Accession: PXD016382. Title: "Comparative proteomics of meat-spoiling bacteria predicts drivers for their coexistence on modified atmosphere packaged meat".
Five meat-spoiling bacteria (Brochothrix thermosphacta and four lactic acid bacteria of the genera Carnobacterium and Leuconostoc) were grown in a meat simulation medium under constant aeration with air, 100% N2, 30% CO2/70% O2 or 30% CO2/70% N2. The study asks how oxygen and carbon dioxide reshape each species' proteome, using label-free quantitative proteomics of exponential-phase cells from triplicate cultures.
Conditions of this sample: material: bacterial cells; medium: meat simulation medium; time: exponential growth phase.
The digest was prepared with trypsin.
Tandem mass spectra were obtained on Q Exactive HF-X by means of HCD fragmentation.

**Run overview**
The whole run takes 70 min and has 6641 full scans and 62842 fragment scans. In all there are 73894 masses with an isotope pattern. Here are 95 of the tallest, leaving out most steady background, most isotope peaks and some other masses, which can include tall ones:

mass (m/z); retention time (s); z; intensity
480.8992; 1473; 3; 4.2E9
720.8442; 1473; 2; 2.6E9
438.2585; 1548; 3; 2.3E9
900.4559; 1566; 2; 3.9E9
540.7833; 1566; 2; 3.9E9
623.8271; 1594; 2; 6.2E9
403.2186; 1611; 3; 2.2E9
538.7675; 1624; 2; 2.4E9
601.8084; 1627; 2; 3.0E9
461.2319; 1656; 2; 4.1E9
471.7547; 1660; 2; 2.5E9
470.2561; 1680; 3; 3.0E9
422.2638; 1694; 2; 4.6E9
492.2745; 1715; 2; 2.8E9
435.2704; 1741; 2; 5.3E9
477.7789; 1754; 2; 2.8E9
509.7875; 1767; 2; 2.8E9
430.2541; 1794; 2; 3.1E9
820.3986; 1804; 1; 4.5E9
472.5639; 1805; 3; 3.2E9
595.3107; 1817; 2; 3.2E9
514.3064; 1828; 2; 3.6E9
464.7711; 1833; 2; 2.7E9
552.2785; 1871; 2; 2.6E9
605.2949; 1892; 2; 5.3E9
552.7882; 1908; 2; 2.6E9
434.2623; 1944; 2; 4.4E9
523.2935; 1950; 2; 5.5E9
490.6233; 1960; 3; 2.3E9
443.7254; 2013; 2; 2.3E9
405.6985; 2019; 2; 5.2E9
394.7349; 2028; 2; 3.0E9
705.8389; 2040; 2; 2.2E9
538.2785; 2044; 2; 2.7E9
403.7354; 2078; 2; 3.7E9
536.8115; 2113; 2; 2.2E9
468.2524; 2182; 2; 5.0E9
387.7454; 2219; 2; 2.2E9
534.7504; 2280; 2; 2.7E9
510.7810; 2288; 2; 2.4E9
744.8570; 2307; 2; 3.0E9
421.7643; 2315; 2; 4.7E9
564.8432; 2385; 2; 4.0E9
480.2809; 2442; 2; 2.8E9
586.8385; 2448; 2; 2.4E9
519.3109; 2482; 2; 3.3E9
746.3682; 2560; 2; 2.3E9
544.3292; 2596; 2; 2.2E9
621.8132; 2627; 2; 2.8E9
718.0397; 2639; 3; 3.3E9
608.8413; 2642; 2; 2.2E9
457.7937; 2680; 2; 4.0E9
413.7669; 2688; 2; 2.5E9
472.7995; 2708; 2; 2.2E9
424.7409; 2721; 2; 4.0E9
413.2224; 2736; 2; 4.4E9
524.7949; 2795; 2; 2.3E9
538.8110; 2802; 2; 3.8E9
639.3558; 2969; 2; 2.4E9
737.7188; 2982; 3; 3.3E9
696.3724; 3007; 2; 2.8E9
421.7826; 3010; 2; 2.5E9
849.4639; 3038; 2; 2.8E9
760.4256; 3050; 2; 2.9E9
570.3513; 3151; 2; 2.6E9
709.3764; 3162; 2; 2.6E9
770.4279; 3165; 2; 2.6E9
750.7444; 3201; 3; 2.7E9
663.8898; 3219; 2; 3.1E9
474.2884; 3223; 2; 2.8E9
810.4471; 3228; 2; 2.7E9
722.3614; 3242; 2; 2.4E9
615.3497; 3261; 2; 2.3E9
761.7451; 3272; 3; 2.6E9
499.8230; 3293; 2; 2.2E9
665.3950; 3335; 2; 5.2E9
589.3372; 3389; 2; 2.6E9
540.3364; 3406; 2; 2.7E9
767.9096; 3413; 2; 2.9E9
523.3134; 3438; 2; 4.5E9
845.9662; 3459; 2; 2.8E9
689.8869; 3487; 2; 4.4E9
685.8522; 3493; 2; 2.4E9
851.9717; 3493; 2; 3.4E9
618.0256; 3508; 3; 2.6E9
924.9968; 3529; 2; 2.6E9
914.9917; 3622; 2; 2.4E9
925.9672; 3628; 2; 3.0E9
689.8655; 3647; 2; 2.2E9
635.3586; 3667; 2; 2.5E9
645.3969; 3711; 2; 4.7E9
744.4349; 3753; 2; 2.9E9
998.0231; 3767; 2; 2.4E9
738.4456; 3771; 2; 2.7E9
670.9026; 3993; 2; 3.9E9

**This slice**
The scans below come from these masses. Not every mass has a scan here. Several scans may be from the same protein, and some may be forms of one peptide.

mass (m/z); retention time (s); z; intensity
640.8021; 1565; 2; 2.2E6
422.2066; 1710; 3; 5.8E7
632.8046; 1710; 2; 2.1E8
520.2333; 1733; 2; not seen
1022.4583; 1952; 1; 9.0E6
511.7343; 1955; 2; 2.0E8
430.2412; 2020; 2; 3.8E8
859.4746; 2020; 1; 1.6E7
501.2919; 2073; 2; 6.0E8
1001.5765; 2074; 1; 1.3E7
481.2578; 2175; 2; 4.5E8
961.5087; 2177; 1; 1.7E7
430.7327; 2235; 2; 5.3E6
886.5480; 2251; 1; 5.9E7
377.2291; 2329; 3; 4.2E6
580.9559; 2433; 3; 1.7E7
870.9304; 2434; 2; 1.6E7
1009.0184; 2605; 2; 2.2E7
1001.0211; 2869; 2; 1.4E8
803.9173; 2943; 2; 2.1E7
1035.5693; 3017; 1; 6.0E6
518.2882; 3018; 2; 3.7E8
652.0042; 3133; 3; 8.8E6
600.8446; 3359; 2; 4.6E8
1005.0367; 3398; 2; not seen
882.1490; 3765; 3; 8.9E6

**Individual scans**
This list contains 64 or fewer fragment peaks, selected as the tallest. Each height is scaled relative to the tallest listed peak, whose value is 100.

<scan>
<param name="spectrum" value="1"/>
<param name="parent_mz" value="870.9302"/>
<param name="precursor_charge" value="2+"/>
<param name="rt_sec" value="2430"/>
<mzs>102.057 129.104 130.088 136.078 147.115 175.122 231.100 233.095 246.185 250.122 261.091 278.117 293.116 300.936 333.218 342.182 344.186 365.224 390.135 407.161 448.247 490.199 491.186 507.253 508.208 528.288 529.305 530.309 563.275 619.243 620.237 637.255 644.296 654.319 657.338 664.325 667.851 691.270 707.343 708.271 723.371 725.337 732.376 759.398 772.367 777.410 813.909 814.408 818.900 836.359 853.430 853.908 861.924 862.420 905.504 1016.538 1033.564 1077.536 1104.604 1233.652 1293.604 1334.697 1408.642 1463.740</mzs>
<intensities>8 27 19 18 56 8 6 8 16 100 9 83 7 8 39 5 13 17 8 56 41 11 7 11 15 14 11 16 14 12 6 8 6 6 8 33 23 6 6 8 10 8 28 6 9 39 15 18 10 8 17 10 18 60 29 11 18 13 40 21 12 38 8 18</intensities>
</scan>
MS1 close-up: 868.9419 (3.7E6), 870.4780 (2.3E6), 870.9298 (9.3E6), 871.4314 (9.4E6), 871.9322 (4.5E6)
Ions assigned: a2 (250.122); b2 (278.117); precursor-NH3 2+ (862.420); y1 (147.115); b3 (407.161); y4 (448.247); y10 (1104.604); y7 (777.410); y3 (333.218); y12 (1334.697); y6 (664.325); y8 (905.504); y13 2+ (732.376); y1-H2O (129.104); y12 2+ (667.851); y11 (1233.652); y1-NH3 (130.088); y13 (1463.740); y14 2+ iso1 (814.408); y9 (1033.564); imm. Y (136.078); precursor-H2O 2+ (861.924); y2 (246.185); b4 (508.208); y14 2+ (813.909); y5 (563.275); b9 (1077.536); b5-H2O (619.243); b11 (1293.604); y9-NH3 (1016.538); b4-H2O (490.199); y13-H2O 2+ (723.371); b2-NH3 (261.091); b5 (637.255); b12 (1408.642); b7 (836.359); b3-NH3 (390.135); imm. E (102.057); internal YE (293.116); b4-NH3 (491.186); b6-NH3 (691.270); internal ET (231.100); y7-H2O (759.398)
Possible identities:
* NYETEAQKLTDDSVK (confidence 0.99)
Source protein: Ribosome-recycling factor (frr, A0AAW9K1A7)

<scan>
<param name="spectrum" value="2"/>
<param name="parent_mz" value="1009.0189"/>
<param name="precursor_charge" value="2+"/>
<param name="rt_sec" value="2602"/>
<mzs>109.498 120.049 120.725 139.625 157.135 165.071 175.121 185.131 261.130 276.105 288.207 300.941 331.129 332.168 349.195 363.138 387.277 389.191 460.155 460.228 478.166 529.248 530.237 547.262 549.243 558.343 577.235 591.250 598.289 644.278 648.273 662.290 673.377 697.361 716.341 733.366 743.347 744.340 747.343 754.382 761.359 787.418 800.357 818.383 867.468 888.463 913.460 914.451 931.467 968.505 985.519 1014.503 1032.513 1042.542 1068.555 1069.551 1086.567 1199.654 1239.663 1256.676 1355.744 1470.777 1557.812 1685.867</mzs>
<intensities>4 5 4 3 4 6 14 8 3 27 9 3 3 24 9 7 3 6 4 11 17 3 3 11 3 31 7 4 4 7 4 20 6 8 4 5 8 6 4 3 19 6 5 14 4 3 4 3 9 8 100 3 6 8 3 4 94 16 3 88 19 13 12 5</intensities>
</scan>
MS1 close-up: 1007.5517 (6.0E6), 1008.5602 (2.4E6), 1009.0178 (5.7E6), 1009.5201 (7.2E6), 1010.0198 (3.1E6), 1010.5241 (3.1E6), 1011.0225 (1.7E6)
Ions assigned: y9 (985.519); y10 (1086.567); y12 (1256.676); y5 (558.343); internal M[Oxidation]Q (276.105); b3 (332.168); b6 (662.290); b7 (761.359); y13 (1355.744); internal M[Oxidation]QSD (478.166); y11 (1199.654); b8 (818.383); y1 (175.121); y14 (1470.777); y15 (1557.812); b5 (547.262); b4 (460.228); y2 (288.207); b9 (931.467); b7-CH4SO (697.361); b2 (185.131); b7-H2O (743.347); b6-H2O (644.278); internal M[Oxidation]QS (363.138); internal LM[Oxidation]Q (389.191); y6 (673.377); b10 (1032.513); b7-NH3 (744.340); y7 (787.418); y16 (1685.867); a7 (733.366); b9-CH4SO (867.468); b6-CH4SO (598.289); b9-H2O (913.460); a2 (157.135); y10-NH3 (1069.551); y10-H2O (1068.555); y3 (387.277); internal LM[Oxidation] (261.130); b10-H2O (1014.503); y8 (888.463); b5-H2O (529.248); b5-NH3 (530.237); b8-CH4SO (754.382); internal QSD (331.129)
Possible identities:
* ALM[Oxidation]QSDVGITPTNDGNVIR (confidence 0.99)
Source protein: Ribosome-recycling factor (frr, A0AAW9K1A7)

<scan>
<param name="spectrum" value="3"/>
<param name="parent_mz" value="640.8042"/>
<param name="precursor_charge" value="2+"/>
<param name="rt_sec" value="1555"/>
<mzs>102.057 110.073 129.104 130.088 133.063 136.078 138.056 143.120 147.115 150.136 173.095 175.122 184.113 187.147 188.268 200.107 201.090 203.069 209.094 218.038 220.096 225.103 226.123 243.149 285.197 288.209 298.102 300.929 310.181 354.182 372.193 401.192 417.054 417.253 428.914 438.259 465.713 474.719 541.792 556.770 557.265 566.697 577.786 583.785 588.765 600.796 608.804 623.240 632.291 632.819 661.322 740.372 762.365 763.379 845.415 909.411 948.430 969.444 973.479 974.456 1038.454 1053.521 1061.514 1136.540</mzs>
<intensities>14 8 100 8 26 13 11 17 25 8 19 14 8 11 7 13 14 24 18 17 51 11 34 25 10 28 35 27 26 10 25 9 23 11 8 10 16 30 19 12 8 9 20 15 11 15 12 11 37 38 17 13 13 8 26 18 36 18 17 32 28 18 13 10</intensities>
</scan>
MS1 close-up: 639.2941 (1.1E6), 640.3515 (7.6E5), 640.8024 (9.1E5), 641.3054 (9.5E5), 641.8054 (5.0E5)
Ions assigned: precursor-NH3 2+ (632.291); b2-NH3 (226.123); y8-CH4SO (974.456); y2 (288.209); y8 (1038.454); y7-CH4SO (845.415); b3 (372.193); b2 (243.149); y7 (909.411); y5 (661.322); y9 2+ (583.785); imm. E (102.057); y1 (175.122); y6 (762.365); precursor-CH4SO 2+ (608.804); y3 (417.253); b3-H2O (354.182)
Possible identities:
* NKEM[Oxidation]TEDELR (confidence 0.99)
Source protein: Ribosome-recycling factor (frr, A0AAW9K1A7)

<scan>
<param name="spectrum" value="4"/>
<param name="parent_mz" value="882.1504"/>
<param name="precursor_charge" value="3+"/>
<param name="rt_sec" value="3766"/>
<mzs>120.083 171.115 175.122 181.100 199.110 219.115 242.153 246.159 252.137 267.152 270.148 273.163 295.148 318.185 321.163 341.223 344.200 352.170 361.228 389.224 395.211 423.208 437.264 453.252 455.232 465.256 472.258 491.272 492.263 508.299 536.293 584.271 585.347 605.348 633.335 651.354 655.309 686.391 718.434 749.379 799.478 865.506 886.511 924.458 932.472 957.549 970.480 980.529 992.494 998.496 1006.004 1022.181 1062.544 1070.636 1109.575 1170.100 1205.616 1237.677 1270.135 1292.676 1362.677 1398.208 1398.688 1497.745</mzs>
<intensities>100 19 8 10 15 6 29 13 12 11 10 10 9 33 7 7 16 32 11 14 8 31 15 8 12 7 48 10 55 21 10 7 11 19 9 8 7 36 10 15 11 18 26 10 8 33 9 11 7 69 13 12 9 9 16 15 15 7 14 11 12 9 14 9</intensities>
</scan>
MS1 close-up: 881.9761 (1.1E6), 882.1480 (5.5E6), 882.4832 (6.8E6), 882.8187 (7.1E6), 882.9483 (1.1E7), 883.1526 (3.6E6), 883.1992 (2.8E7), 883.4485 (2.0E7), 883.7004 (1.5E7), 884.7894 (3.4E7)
Ions assigned: y4 (472.258); y6 (686.391); y9 (957.549); b2 (242.153); y8 (886.511); y2 (246.159); y4-NH3 (455.232); internal APT-H2O (252.137); y5 (585.347); y7 (799.478); internal APT (270.148); b8 (924.458); y10 (1070.636); b5 (633.335); y1 (175.122); internal PLNQ (453.252); internal PTPLNQ (651.354); b3 (341.223)
Possible identities:
* IQVEYYGAPTPLNQLASITIPEAR (confidence 0.99)
Source protein: Ribosome-recycling factor (frr, A0AAW9K1A7)

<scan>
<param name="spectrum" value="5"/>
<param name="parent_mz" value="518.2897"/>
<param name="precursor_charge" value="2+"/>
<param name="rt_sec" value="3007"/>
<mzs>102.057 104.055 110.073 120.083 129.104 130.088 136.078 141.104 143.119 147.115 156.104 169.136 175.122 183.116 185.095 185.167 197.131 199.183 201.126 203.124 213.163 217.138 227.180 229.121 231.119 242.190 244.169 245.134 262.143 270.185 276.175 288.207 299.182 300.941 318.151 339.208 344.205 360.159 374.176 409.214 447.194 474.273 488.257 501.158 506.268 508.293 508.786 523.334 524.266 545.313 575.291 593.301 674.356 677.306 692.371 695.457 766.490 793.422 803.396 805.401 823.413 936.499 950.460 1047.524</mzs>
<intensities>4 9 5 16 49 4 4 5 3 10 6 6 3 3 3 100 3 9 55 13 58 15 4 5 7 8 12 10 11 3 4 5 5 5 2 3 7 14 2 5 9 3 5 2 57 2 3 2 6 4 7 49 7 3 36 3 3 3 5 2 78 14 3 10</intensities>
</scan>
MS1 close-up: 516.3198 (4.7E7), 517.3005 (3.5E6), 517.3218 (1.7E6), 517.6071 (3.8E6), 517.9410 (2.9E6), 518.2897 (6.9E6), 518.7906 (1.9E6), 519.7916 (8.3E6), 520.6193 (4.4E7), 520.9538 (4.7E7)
Ions assigned: a2 (185.167); y7 (823.413); b2 (213.163); y4 (506.268); y1-H2O (129.104); y5 (593.301); y6 (692.371); imm. F (120.083); internal LM-CO (217.138); internal PFD (360.159); y8 (936.499); internal MV-CO (203.124); y2 (262.143); internal LM (245.134); y1 (147.115); imm. M (104.055); internal SPFD (447.194); b3 (344.205); internal MV (231.119); y6-H2O (674.356); y5-H2O (575.291); y3 (409.214); y4-H2O (488.257); y1-NH3 (130.088); internal SP (185.095); y7-H2O (805.401); internal MVS (318.151)
Possible identities:
* VLMVSPFDK (confidence 0.99)
Source protein: Ribosome-recycling factor (frr, A0AAW9K1A7)
Further peaks fit a co-eluting peptide: DIFKPFEEANNVK, 3+, precursor 517.61. Ions: b2 (229.121); y4 (474.273); y5 (545.313); y7 (803.396); y9 (1047.524)

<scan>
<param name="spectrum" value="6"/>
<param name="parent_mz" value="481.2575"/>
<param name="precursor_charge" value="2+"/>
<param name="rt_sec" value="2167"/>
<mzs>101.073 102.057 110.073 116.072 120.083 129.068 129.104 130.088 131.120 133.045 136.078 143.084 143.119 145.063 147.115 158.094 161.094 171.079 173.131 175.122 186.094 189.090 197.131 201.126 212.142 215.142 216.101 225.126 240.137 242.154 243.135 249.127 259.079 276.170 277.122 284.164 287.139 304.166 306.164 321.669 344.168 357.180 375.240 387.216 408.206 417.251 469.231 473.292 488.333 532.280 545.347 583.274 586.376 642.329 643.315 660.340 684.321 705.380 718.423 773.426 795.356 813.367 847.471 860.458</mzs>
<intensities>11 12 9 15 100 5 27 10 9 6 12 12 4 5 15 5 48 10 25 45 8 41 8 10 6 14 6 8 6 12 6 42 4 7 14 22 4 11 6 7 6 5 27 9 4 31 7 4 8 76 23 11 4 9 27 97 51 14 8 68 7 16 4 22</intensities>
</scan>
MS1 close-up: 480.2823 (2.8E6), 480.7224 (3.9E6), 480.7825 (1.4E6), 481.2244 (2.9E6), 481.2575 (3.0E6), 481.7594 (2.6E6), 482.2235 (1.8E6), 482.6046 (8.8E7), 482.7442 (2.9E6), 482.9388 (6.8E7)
Ions assigned: y5 (660.340); y4 (532.280); y6 (773.426); a2 (161.094); y1 (175.122); b2 (189.090); y3 (417.251); y5-NH3 (643.315); internal SL-CO (173.131); y7 (860.458); b3-H2O (284.164); internal IE-CO (215.142); internal LQ (242.154); imm. E (102.057); imm. Q (101.073); y2 (304.166); internal SL (201.126); b2-H2O (171.079); y5-H2O (642.329); y6 2+ (387.216); internal IE-H2O (225.126); y5-H2O 2+ (321.669); internal IE (243.135); y1-NH3 (158.094); internal LQD (357.180); y2-NH3 (287.139)
Possible identities:
* TSLQDIER (confidence 0.99)
Source protein: Ribosome-recycling factor (frr, A0AAW9K1A7)

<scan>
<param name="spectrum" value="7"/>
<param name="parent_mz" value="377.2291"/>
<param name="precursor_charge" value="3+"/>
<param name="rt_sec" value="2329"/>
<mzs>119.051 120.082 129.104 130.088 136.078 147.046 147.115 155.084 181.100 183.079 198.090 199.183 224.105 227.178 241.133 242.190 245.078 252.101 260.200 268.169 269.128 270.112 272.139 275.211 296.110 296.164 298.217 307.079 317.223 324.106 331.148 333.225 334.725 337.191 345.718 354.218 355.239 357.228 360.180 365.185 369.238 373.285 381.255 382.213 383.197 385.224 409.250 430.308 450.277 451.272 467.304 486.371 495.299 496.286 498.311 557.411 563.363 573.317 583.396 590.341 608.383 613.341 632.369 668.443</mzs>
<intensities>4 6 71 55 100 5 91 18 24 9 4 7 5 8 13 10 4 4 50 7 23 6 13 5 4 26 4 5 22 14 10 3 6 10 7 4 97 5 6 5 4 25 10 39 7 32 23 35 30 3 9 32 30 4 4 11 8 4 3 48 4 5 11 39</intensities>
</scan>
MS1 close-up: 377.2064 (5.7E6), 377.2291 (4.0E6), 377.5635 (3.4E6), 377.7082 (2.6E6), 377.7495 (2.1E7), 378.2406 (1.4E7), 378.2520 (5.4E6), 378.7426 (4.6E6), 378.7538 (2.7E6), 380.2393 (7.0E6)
Ions assigned: y1 (147.115); y1-H2O (129.104); y1-NH3 (130.088); b3 (385.224); b2 (272.139); y5 (632.369); a3 (357.228); b5 (613.341); y2 (275.211); b4 (498.311)
Possible identities:
* RDLIDELKK (confidence 0.99)
Source protein: Ribosome-recycling factor (frr, A0AAW9K1A7)

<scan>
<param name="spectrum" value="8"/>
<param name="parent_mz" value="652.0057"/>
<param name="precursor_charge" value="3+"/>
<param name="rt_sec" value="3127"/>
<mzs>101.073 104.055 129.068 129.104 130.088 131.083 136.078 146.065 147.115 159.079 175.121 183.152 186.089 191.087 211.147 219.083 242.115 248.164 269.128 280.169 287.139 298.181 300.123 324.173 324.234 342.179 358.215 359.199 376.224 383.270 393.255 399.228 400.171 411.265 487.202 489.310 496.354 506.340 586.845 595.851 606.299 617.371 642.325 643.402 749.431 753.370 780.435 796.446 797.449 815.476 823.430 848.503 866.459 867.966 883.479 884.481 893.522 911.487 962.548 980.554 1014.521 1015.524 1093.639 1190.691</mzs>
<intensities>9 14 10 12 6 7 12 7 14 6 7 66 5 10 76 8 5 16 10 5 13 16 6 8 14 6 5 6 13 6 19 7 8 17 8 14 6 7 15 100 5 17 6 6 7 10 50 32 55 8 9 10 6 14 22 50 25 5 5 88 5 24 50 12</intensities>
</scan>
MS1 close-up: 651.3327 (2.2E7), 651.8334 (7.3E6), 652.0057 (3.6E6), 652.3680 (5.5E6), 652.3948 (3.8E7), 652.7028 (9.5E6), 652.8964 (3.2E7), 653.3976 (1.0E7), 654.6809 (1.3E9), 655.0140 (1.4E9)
Ions assigned: none
Possible identities: unknown

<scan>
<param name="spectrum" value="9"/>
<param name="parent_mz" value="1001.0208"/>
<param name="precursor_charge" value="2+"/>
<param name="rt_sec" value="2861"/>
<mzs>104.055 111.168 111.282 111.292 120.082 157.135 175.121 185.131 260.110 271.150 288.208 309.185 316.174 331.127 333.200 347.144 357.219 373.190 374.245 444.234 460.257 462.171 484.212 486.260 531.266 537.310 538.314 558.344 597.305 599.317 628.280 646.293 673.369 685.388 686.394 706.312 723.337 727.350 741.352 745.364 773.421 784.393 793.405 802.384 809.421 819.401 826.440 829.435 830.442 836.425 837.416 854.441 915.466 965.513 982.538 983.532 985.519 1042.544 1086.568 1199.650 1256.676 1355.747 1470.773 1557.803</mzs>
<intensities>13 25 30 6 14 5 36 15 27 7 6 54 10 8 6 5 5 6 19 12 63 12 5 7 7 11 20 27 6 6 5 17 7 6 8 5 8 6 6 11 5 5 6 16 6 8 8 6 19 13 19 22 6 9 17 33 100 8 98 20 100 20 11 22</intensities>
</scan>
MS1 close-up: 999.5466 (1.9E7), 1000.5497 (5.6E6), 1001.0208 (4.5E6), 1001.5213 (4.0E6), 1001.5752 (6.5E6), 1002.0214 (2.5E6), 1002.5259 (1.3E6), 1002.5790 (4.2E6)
Compared with scan 2, the neutral mass is about 16.00 Da lighter. The peaks in common include scan 2's y6, y9, y10, y11, y12, y13, y14 and y15. Moved by the same mass: scan 2's b3 to 316.174, b4 to 444.234, b5 to 531.266, b6 to 646.293, b7 to 745.364.
Ions assigned: y9 (985.519); y12 (1256.676); y10 (1086.568); y1 (175.121); internal MQ (260.110); y5 (558.344); y15 (1557.803); y13 (1355.747); y11 (1199.650); b6 (646.293); b8 (802.384); b2 (185.131); imm. M (104.055); internal MQSD (462.171); b4 (444.234); b7 (745.364); y14 (1470.773); b3 (316.174); internal QSD (331.127); b5 (531.266); y6 (673.369); b9 (915.466); y2 (288.208); b7-H2O (727.350); b6-H2O (628.280); a2 (157.135); internal MQS (347.144)
Possible identities:
* ALMQSDVGITPTNDGNVIR (confidence 0.99)
Source protein: Ribosome-recycling factor (frr, A0AAW9K1A7)

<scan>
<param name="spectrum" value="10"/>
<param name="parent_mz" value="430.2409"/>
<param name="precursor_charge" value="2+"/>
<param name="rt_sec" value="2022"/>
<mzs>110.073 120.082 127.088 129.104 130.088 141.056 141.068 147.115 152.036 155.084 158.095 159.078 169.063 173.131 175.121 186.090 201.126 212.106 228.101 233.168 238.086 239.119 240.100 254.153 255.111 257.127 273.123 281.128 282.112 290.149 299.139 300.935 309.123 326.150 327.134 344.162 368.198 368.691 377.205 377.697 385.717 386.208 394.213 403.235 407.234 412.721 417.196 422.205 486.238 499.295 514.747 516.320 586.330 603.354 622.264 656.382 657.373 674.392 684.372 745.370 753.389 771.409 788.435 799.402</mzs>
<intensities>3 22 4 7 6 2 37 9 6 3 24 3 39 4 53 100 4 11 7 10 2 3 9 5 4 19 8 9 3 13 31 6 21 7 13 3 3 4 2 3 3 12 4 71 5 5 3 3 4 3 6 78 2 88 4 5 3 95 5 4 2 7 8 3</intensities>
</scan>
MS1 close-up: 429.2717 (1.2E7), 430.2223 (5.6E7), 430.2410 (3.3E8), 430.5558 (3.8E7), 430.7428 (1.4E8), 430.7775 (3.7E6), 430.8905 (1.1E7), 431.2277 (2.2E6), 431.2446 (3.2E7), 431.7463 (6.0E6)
Ions assigned: b2 (186.090); y6 (674.392); y5 (603.354); y4 (516.320); y3 (403.235); y1 (175.121); b2-NH3 (169.063); internal AS-H2O (141.068); a2 (158.095); b3 (257.127); y2 (290.149); b4-NH3 (327.134); y3-NH3 (386.208); b3-NH3 (240.100); y2-NH3 (273.123); y7 (788.435); y7-NH3 (771.409); b4-H2O (326.150); y6-H2O (656.382); internal SI (201.126); internal SI-CO (173.131); internal AS (159.078); y7-H2O 2+ (385.717); b3-H2O (239.119); b4 (344.162); y4-NH3 (499.295); y5-NH3 (586.330)
Possible identities:
* ANASILDR (confidence 0.99)
Source protein: Ribosome-recycling factor (frr, A0AAW9K1A7)

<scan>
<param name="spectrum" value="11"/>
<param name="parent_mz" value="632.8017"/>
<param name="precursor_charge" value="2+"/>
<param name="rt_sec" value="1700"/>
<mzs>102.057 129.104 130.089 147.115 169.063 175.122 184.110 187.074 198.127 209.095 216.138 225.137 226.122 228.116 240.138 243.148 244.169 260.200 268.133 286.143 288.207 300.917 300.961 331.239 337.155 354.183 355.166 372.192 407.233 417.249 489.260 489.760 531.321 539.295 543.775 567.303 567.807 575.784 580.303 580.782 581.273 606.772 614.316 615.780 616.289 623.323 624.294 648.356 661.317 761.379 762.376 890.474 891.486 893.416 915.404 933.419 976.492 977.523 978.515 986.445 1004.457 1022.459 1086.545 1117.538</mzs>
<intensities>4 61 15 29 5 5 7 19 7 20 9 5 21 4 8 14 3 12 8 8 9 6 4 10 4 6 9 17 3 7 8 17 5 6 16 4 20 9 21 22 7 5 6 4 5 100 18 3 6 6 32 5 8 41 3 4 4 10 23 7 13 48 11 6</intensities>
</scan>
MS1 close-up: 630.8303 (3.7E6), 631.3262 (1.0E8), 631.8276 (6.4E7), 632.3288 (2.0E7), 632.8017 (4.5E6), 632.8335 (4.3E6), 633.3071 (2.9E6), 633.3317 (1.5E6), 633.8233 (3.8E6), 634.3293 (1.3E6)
Relative to scan 3, this peptide measures about 16.01 Da lighter. Recurring here: that scan's b2, b3, y1, y2, y3, y5 and y6. Moved by the same mass, divided by the ion's charge: that scan's y7 to 893.416, y8 to 1022.459, y9 2+ to 575.784.
Ions assigned: y8 (1022.459); y7 (893.416); y6 (762.376); b2-NH3 (226.122); precursor-NH3 2+ (624.294); b3 (372.192); b2 (243.148); y8-H2O (1004.457); y2 (288.207); b3-NH3 (355.166); y9 2+ (575.784); y3 (417.249); y5 (661.317); b3-H2O (354.183); y1 (175.122); b2-H2O (225.137); imm. E (102.057)
Possible identities:
* NKEMTEDELR (confidence 0.99)
Source protein: Ribosome-recycling factor (frr, A0AAW9K1A7)
Further peaks fit a co-eluting peptide: EGVSKDDAEALK, 2+, precursor 631.32. Ions: y1 (147.115); b2 (187.074); y2 (260.200); b3 (286.143); y3 (331.239); y5 (531.321); y7 (761.379)

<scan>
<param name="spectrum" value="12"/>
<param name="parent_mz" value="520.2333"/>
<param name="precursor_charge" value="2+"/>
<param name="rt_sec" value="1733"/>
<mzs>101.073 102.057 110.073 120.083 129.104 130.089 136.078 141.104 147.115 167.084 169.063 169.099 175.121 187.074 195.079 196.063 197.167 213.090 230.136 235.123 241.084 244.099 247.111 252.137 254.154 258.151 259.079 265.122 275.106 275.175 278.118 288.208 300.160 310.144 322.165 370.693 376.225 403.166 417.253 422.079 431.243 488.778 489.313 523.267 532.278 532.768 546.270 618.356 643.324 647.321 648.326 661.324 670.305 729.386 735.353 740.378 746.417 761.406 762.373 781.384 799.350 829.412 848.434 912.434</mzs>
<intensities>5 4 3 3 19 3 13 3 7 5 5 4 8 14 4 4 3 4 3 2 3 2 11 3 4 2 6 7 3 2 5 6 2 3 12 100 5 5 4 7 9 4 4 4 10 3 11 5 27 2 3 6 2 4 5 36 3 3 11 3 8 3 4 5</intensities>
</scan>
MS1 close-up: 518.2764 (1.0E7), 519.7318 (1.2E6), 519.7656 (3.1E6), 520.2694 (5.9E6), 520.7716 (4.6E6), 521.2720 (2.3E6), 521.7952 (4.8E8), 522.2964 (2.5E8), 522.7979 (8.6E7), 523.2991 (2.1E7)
Ions assigned: y6 (762.373); y4 (532.278); y1 (175.121); b2-H2O (259.079); y5 (661.324); y2 (288.208); a1 (102.057); y3 (417.253); b2-CH4SO (213.090)
Possible identities:
* EM[Oxidation]TEDELR at M+1 (confidence 0.90)
Source protein: Ribosome-recycling factor (frr, A0AAW9K1A7)

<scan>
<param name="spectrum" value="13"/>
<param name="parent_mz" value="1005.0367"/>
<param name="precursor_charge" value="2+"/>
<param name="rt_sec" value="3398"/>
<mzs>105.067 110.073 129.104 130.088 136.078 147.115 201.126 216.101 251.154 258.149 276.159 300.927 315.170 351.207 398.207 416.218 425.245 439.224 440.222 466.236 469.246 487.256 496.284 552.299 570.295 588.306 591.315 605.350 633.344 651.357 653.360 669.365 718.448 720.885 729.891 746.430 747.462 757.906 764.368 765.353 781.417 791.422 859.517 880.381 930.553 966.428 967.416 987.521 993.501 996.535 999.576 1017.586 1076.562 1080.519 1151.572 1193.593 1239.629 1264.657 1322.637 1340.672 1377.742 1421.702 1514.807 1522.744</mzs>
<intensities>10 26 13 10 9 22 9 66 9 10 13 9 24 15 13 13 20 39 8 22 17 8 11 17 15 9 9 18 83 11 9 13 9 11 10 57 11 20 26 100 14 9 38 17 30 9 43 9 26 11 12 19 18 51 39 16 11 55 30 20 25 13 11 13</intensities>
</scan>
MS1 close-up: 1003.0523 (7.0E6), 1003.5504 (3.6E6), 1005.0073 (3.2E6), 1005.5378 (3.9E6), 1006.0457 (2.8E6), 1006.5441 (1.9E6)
Ions assigned: none
Possible identities: unidentified

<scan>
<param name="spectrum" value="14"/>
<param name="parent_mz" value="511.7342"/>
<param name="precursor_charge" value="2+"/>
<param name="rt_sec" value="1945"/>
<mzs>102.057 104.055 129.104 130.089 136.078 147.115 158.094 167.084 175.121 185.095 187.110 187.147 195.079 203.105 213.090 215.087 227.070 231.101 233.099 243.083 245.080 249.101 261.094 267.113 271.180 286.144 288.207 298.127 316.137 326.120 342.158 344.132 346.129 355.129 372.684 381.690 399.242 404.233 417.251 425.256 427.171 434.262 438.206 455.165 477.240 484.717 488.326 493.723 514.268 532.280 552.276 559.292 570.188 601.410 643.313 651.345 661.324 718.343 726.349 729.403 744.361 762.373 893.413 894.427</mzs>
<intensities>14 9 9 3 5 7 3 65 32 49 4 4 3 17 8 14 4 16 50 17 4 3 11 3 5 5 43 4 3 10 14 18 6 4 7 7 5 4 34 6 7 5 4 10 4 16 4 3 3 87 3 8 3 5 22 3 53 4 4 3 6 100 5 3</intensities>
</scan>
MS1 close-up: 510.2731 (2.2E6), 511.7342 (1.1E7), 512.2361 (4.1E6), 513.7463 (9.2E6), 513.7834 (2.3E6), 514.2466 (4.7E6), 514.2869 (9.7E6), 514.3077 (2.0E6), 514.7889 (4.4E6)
Compared with scan 11, the neutral mass is about 242.13 Da lighter. Shared peaks include scan 11's y1, y2, y3, y5, y6 and y7.
Ions assigned: y6 (762.373); y4 (532.280); y5 (661.324); a2 (233.099); y2 (288.207); y3 (417.251); y1 (175.121); y5-H2O (643.313); b3-H2O (344.132); b2-H2O (243.083); internal TE-CO (203.105); internal TE (231.101); a1 (102.057); b2 (261.094); imm. M (104.055); internal TE-H2O (213.090); y6 2+ (381.690); y6-H2O 2+ (372.684); y6-H2O (744.361); internal TED (346.129); y3-H2O (399.242); y2-NH3 (271.180); y7 (893.413); internal ED (245.080); internal ED-H2O (227.070); y7-H2O 2+ (438.206); y1-NH3 (158.094); y4-H2O (514.268)
Possible identities:
* EMTEDELR (confidence 0.99)
Source protein: Ribosome-recycling factor (frr, A0AAW9K1A7)

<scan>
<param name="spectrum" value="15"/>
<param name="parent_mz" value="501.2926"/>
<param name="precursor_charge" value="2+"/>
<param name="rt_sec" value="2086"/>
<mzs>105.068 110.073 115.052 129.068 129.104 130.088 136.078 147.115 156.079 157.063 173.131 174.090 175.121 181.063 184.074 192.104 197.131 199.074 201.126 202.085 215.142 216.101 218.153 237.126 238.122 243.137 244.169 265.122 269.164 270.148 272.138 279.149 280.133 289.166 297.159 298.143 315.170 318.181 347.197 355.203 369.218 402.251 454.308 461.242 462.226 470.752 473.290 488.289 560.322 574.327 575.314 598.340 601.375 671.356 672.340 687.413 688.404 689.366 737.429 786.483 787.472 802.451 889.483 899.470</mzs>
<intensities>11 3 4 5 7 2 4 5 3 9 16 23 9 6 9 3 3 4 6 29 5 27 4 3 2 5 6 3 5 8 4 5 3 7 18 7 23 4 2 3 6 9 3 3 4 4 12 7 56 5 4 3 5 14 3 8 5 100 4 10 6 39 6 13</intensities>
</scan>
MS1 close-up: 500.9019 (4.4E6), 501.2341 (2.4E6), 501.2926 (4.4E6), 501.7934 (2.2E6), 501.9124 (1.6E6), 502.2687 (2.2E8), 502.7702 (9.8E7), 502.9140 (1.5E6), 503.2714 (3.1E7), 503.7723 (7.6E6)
Ions assigned: b2 (216.101); b3 (315.170); b3-H2O (297.159); y7 (786.483); y6 (687.413); y1-H2O (129.104); b3-NH3 (298.143); y2-NH3 (201.126); y5 (574.327); y1 (147.115); y2 (218.153); b2-NH3 (199.074); y4 (461.242); internal QVLL (454.308); y1-NH3 (130.088); y3 (347.197)
Possible identities:
* SQVLLNEAK (confidence 0.99)
Source protein: Ribosome-recycling factor (frr, A0AAW9K1A7)

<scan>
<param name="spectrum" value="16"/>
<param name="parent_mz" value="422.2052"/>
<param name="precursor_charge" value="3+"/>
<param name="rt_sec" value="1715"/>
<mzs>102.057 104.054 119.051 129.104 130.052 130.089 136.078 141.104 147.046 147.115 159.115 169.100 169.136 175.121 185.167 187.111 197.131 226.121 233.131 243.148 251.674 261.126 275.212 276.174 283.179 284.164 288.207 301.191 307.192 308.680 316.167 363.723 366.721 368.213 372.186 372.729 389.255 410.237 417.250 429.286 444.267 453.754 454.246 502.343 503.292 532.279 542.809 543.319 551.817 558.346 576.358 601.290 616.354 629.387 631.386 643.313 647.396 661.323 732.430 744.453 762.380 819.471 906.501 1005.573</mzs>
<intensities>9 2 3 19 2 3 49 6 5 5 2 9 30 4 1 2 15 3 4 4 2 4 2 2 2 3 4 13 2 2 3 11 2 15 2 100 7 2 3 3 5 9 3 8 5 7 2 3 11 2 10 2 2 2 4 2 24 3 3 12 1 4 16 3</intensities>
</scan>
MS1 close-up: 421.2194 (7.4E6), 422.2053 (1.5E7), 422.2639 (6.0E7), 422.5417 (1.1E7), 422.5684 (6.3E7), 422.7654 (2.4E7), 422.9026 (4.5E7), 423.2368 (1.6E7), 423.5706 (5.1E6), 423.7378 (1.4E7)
The same neutral mass as scan 11, in a different charge state and at about the same time. Recurring here: scan 11's b2, y1, y2, y3 and y5.
Ions assigned: imm. E (102.057); y4 (532.279); y2 (288.207); b2 (243.148); y1 (175.121); y5 (661.323); y3 (417.250); b2-NH3 (226.121); y5-H2O (643.313); imm. M (104.054)
Possible identities:
* NKEMTEDELR (confidence 0.90)
Source protein: Ribosome-recycling factor (frr, A0AAW9K1A7)
Further peaks fit a co-eluting peptide: VPAFKPGK, 2+, precursor 422.26. Ions: y1 (147.115); b2 (197.131); y3 (301.191); y4 (429.286); y5 (576.358); y6 (647.396); y7 (744.453)

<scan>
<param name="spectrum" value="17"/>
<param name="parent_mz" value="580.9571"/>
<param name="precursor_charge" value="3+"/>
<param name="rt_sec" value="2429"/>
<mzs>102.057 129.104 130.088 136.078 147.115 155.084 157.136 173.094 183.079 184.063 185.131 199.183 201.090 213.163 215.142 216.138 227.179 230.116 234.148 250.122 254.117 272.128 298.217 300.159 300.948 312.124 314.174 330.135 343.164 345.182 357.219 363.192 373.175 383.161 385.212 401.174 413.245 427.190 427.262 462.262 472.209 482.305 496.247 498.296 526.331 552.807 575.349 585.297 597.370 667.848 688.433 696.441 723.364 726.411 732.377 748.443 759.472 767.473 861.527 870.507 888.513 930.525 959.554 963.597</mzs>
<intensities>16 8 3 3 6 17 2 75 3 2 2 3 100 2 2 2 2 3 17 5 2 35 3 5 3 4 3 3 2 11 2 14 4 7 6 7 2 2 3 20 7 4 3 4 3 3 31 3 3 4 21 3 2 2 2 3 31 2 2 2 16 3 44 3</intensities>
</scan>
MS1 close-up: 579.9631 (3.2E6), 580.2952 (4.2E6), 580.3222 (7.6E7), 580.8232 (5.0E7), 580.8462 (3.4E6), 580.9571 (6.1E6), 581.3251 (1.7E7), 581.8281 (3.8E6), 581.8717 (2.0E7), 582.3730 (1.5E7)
The same neutral mass as scan 1, in a different charge state and at about the same time. Shared peaks include scan 1's y1, y12 2+ and y13 2+.
Ions assigned: y1 (147.115); a2 (250.122); y12 2+ (667.848); imm. Y (136.078); y1-NH3 (130.088); y10 2+ (552.807); y13 2+ (732.377); y13-H2O 2+ (723.364)
Possible identities:
* NYETEAQKLTDDSVK (confidence 0.90)
Source protein: Ribosome-recycling factor (frr, A0AAW9K1A7)

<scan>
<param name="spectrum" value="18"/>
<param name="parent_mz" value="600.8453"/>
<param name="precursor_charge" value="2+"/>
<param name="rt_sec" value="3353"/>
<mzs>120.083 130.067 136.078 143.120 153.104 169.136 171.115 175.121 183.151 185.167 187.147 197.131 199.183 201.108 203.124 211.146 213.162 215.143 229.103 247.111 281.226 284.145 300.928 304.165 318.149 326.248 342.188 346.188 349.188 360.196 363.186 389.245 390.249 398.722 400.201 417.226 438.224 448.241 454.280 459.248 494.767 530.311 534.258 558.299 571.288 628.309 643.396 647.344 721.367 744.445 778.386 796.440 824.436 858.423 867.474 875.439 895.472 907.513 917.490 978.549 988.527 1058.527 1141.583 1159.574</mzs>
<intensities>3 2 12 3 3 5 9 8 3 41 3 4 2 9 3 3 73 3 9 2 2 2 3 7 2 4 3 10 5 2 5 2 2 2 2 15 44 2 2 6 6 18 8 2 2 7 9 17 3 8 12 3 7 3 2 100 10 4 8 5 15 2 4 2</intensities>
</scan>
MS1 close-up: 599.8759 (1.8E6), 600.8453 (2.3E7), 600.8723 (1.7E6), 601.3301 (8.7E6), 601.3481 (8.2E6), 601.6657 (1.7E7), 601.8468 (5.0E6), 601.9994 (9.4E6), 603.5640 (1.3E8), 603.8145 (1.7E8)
Ions assigned: y7 (875.439); b2 (213.162); y7 2+ (438.224); a2 (185.167); y5 (647.344); y8 (988.527); y6 (778.386); internal PM-CO (201.108); internal PM (229.103); y1 (175.121); y4 (534.258); y2 (304.165); y8 2+ (494.767); internal LT-H2O (197.131); b3 (326.248); internal IPM (342.188); internal IP (211.146); internal LT-CO (187.147); internal IP-CO (183.151); internal LT (215.143)
Possible identities:
* LVIPMLTEER (confidence 0.99)
Source protein: Ribosome-recycling factor (frr, A0AAW9K1A7)
Further peaks fit a co-eluting peptide: GMRPWPVAYTLLAGNR, 3+, precursor 601.33. Ions: y3 (346.188); y4 (417.226); y5 (530.311); b5 (628.309); y6 (643.396); y7 (744.445); b7 (824.436); b8 (895.472); y8 (907.513); y9 (978.549)

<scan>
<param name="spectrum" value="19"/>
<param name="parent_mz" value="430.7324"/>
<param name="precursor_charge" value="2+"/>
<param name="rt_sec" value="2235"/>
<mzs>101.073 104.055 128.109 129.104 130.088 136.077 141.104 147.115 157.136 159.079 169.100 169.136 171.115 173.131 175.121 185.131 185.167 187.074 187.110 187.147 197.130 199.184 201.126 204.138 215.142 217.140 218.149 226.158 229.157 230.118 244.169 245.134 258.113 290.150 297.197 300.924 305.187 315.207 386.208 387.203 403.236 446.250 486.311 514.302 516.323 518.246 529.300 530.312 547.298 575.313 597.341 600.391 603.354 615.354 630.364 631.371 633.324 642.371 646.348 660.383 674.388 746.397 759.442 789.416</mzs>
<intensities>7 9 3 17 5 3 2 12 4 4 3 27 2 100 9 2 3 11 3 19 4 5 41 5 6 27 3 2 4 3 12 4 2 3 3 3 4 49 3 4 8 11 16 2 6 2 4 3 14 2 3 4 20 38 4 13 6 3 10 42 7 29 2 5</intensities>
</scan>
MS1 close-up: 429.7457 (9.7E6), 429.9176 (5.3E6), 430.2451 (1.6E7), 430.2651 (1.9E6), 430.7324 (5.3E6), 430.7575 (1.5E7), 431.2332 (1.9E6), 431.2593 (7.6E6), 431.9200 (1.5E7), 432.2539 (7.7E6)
Relative to scan 10, the neutral mass is about 0.98 Da heavier. Shared peaks include scan 10's y1, y2, y3, y4, y5 and y6. Shifted by that mass: that scan's b2 to 187.074, b3 to 258.113, y7 to 789.416.
Ions assigned: y5 (603.354); b2 (187.074); y1 (175.121); y3 (403.236); y6 (674.388); y4 (516.323); y7 (789.416); a2 (159.079); y3-NH3 (386.208); a3 (230.118); y2 (290.150); b3 (258.113)
Possible identities:
* AN[Deamidated]ASILDR (confidence 0.90)
Source protein: Ribosome-recycling factor (frr, A0AAW9K1A7)

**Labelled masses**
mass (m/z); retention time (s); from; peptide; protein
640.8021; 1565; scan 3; NKEM[Oxidation]TEDELR; frr
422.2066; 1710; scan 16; NKEMTEDELR; frr
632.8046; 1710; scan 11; NKEMTEDELR; frr
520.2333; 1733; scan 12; EM[Oxidation]TEDELR at M+1; frr
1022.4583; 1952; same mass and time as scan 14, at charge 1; EMTEDELR; frr
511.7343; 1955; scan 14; EMTEDELR; frr
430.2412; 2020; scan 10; ANASILDR; frr
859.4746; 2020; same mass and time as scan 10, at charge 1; ANASILDR; frr
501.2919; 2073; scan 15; SQVLLNEAK; frr
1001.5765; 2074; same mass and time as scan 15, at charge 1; SQVLLNEAK; frr
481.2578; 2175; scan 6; TSLQDIER; frr
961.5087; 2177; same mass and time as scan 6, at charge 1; TSLQDIER; frr
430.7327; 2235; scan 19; AN[Deamidated]ASILDR; frr
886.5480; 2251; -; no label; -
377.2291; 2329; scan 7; RDLIDELKK; frr
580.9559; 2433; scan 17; NYETEAQKLTDDSVK; frr
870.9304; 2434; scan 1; NYETEAQKLTDDSVK; frr
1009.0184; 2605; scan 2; ALM[Oxidation]QSDVGITPTNDGNVIR; frr
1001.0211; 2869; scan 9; ALMQSDVGITPTNDGNVIR; frr
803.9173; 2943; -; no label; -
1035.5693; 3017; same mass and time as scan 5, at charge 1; VLMVSPFDK; frr
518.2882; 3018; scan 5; VLMVSPFDK; frr
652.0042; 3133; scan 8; no label; -
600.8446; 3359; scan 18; LVIPMLTEER; frr
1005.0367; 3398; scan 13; no label; -
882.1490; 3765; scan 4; IQVEYYGAPTPLNQLASITIPEAR; frr

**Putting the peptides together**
- Scans 1, 2, 3, 4, 5, 6, 7, 9, 10, 11, 12, 14, 15, 16, 17, 18 and 19: 11 peptides of Ribosome-recycling factor (frr, A0AAW9K1A7). These scans cover residues 2-10, 32-109, 133-141 and 145-169 of its 185 residues.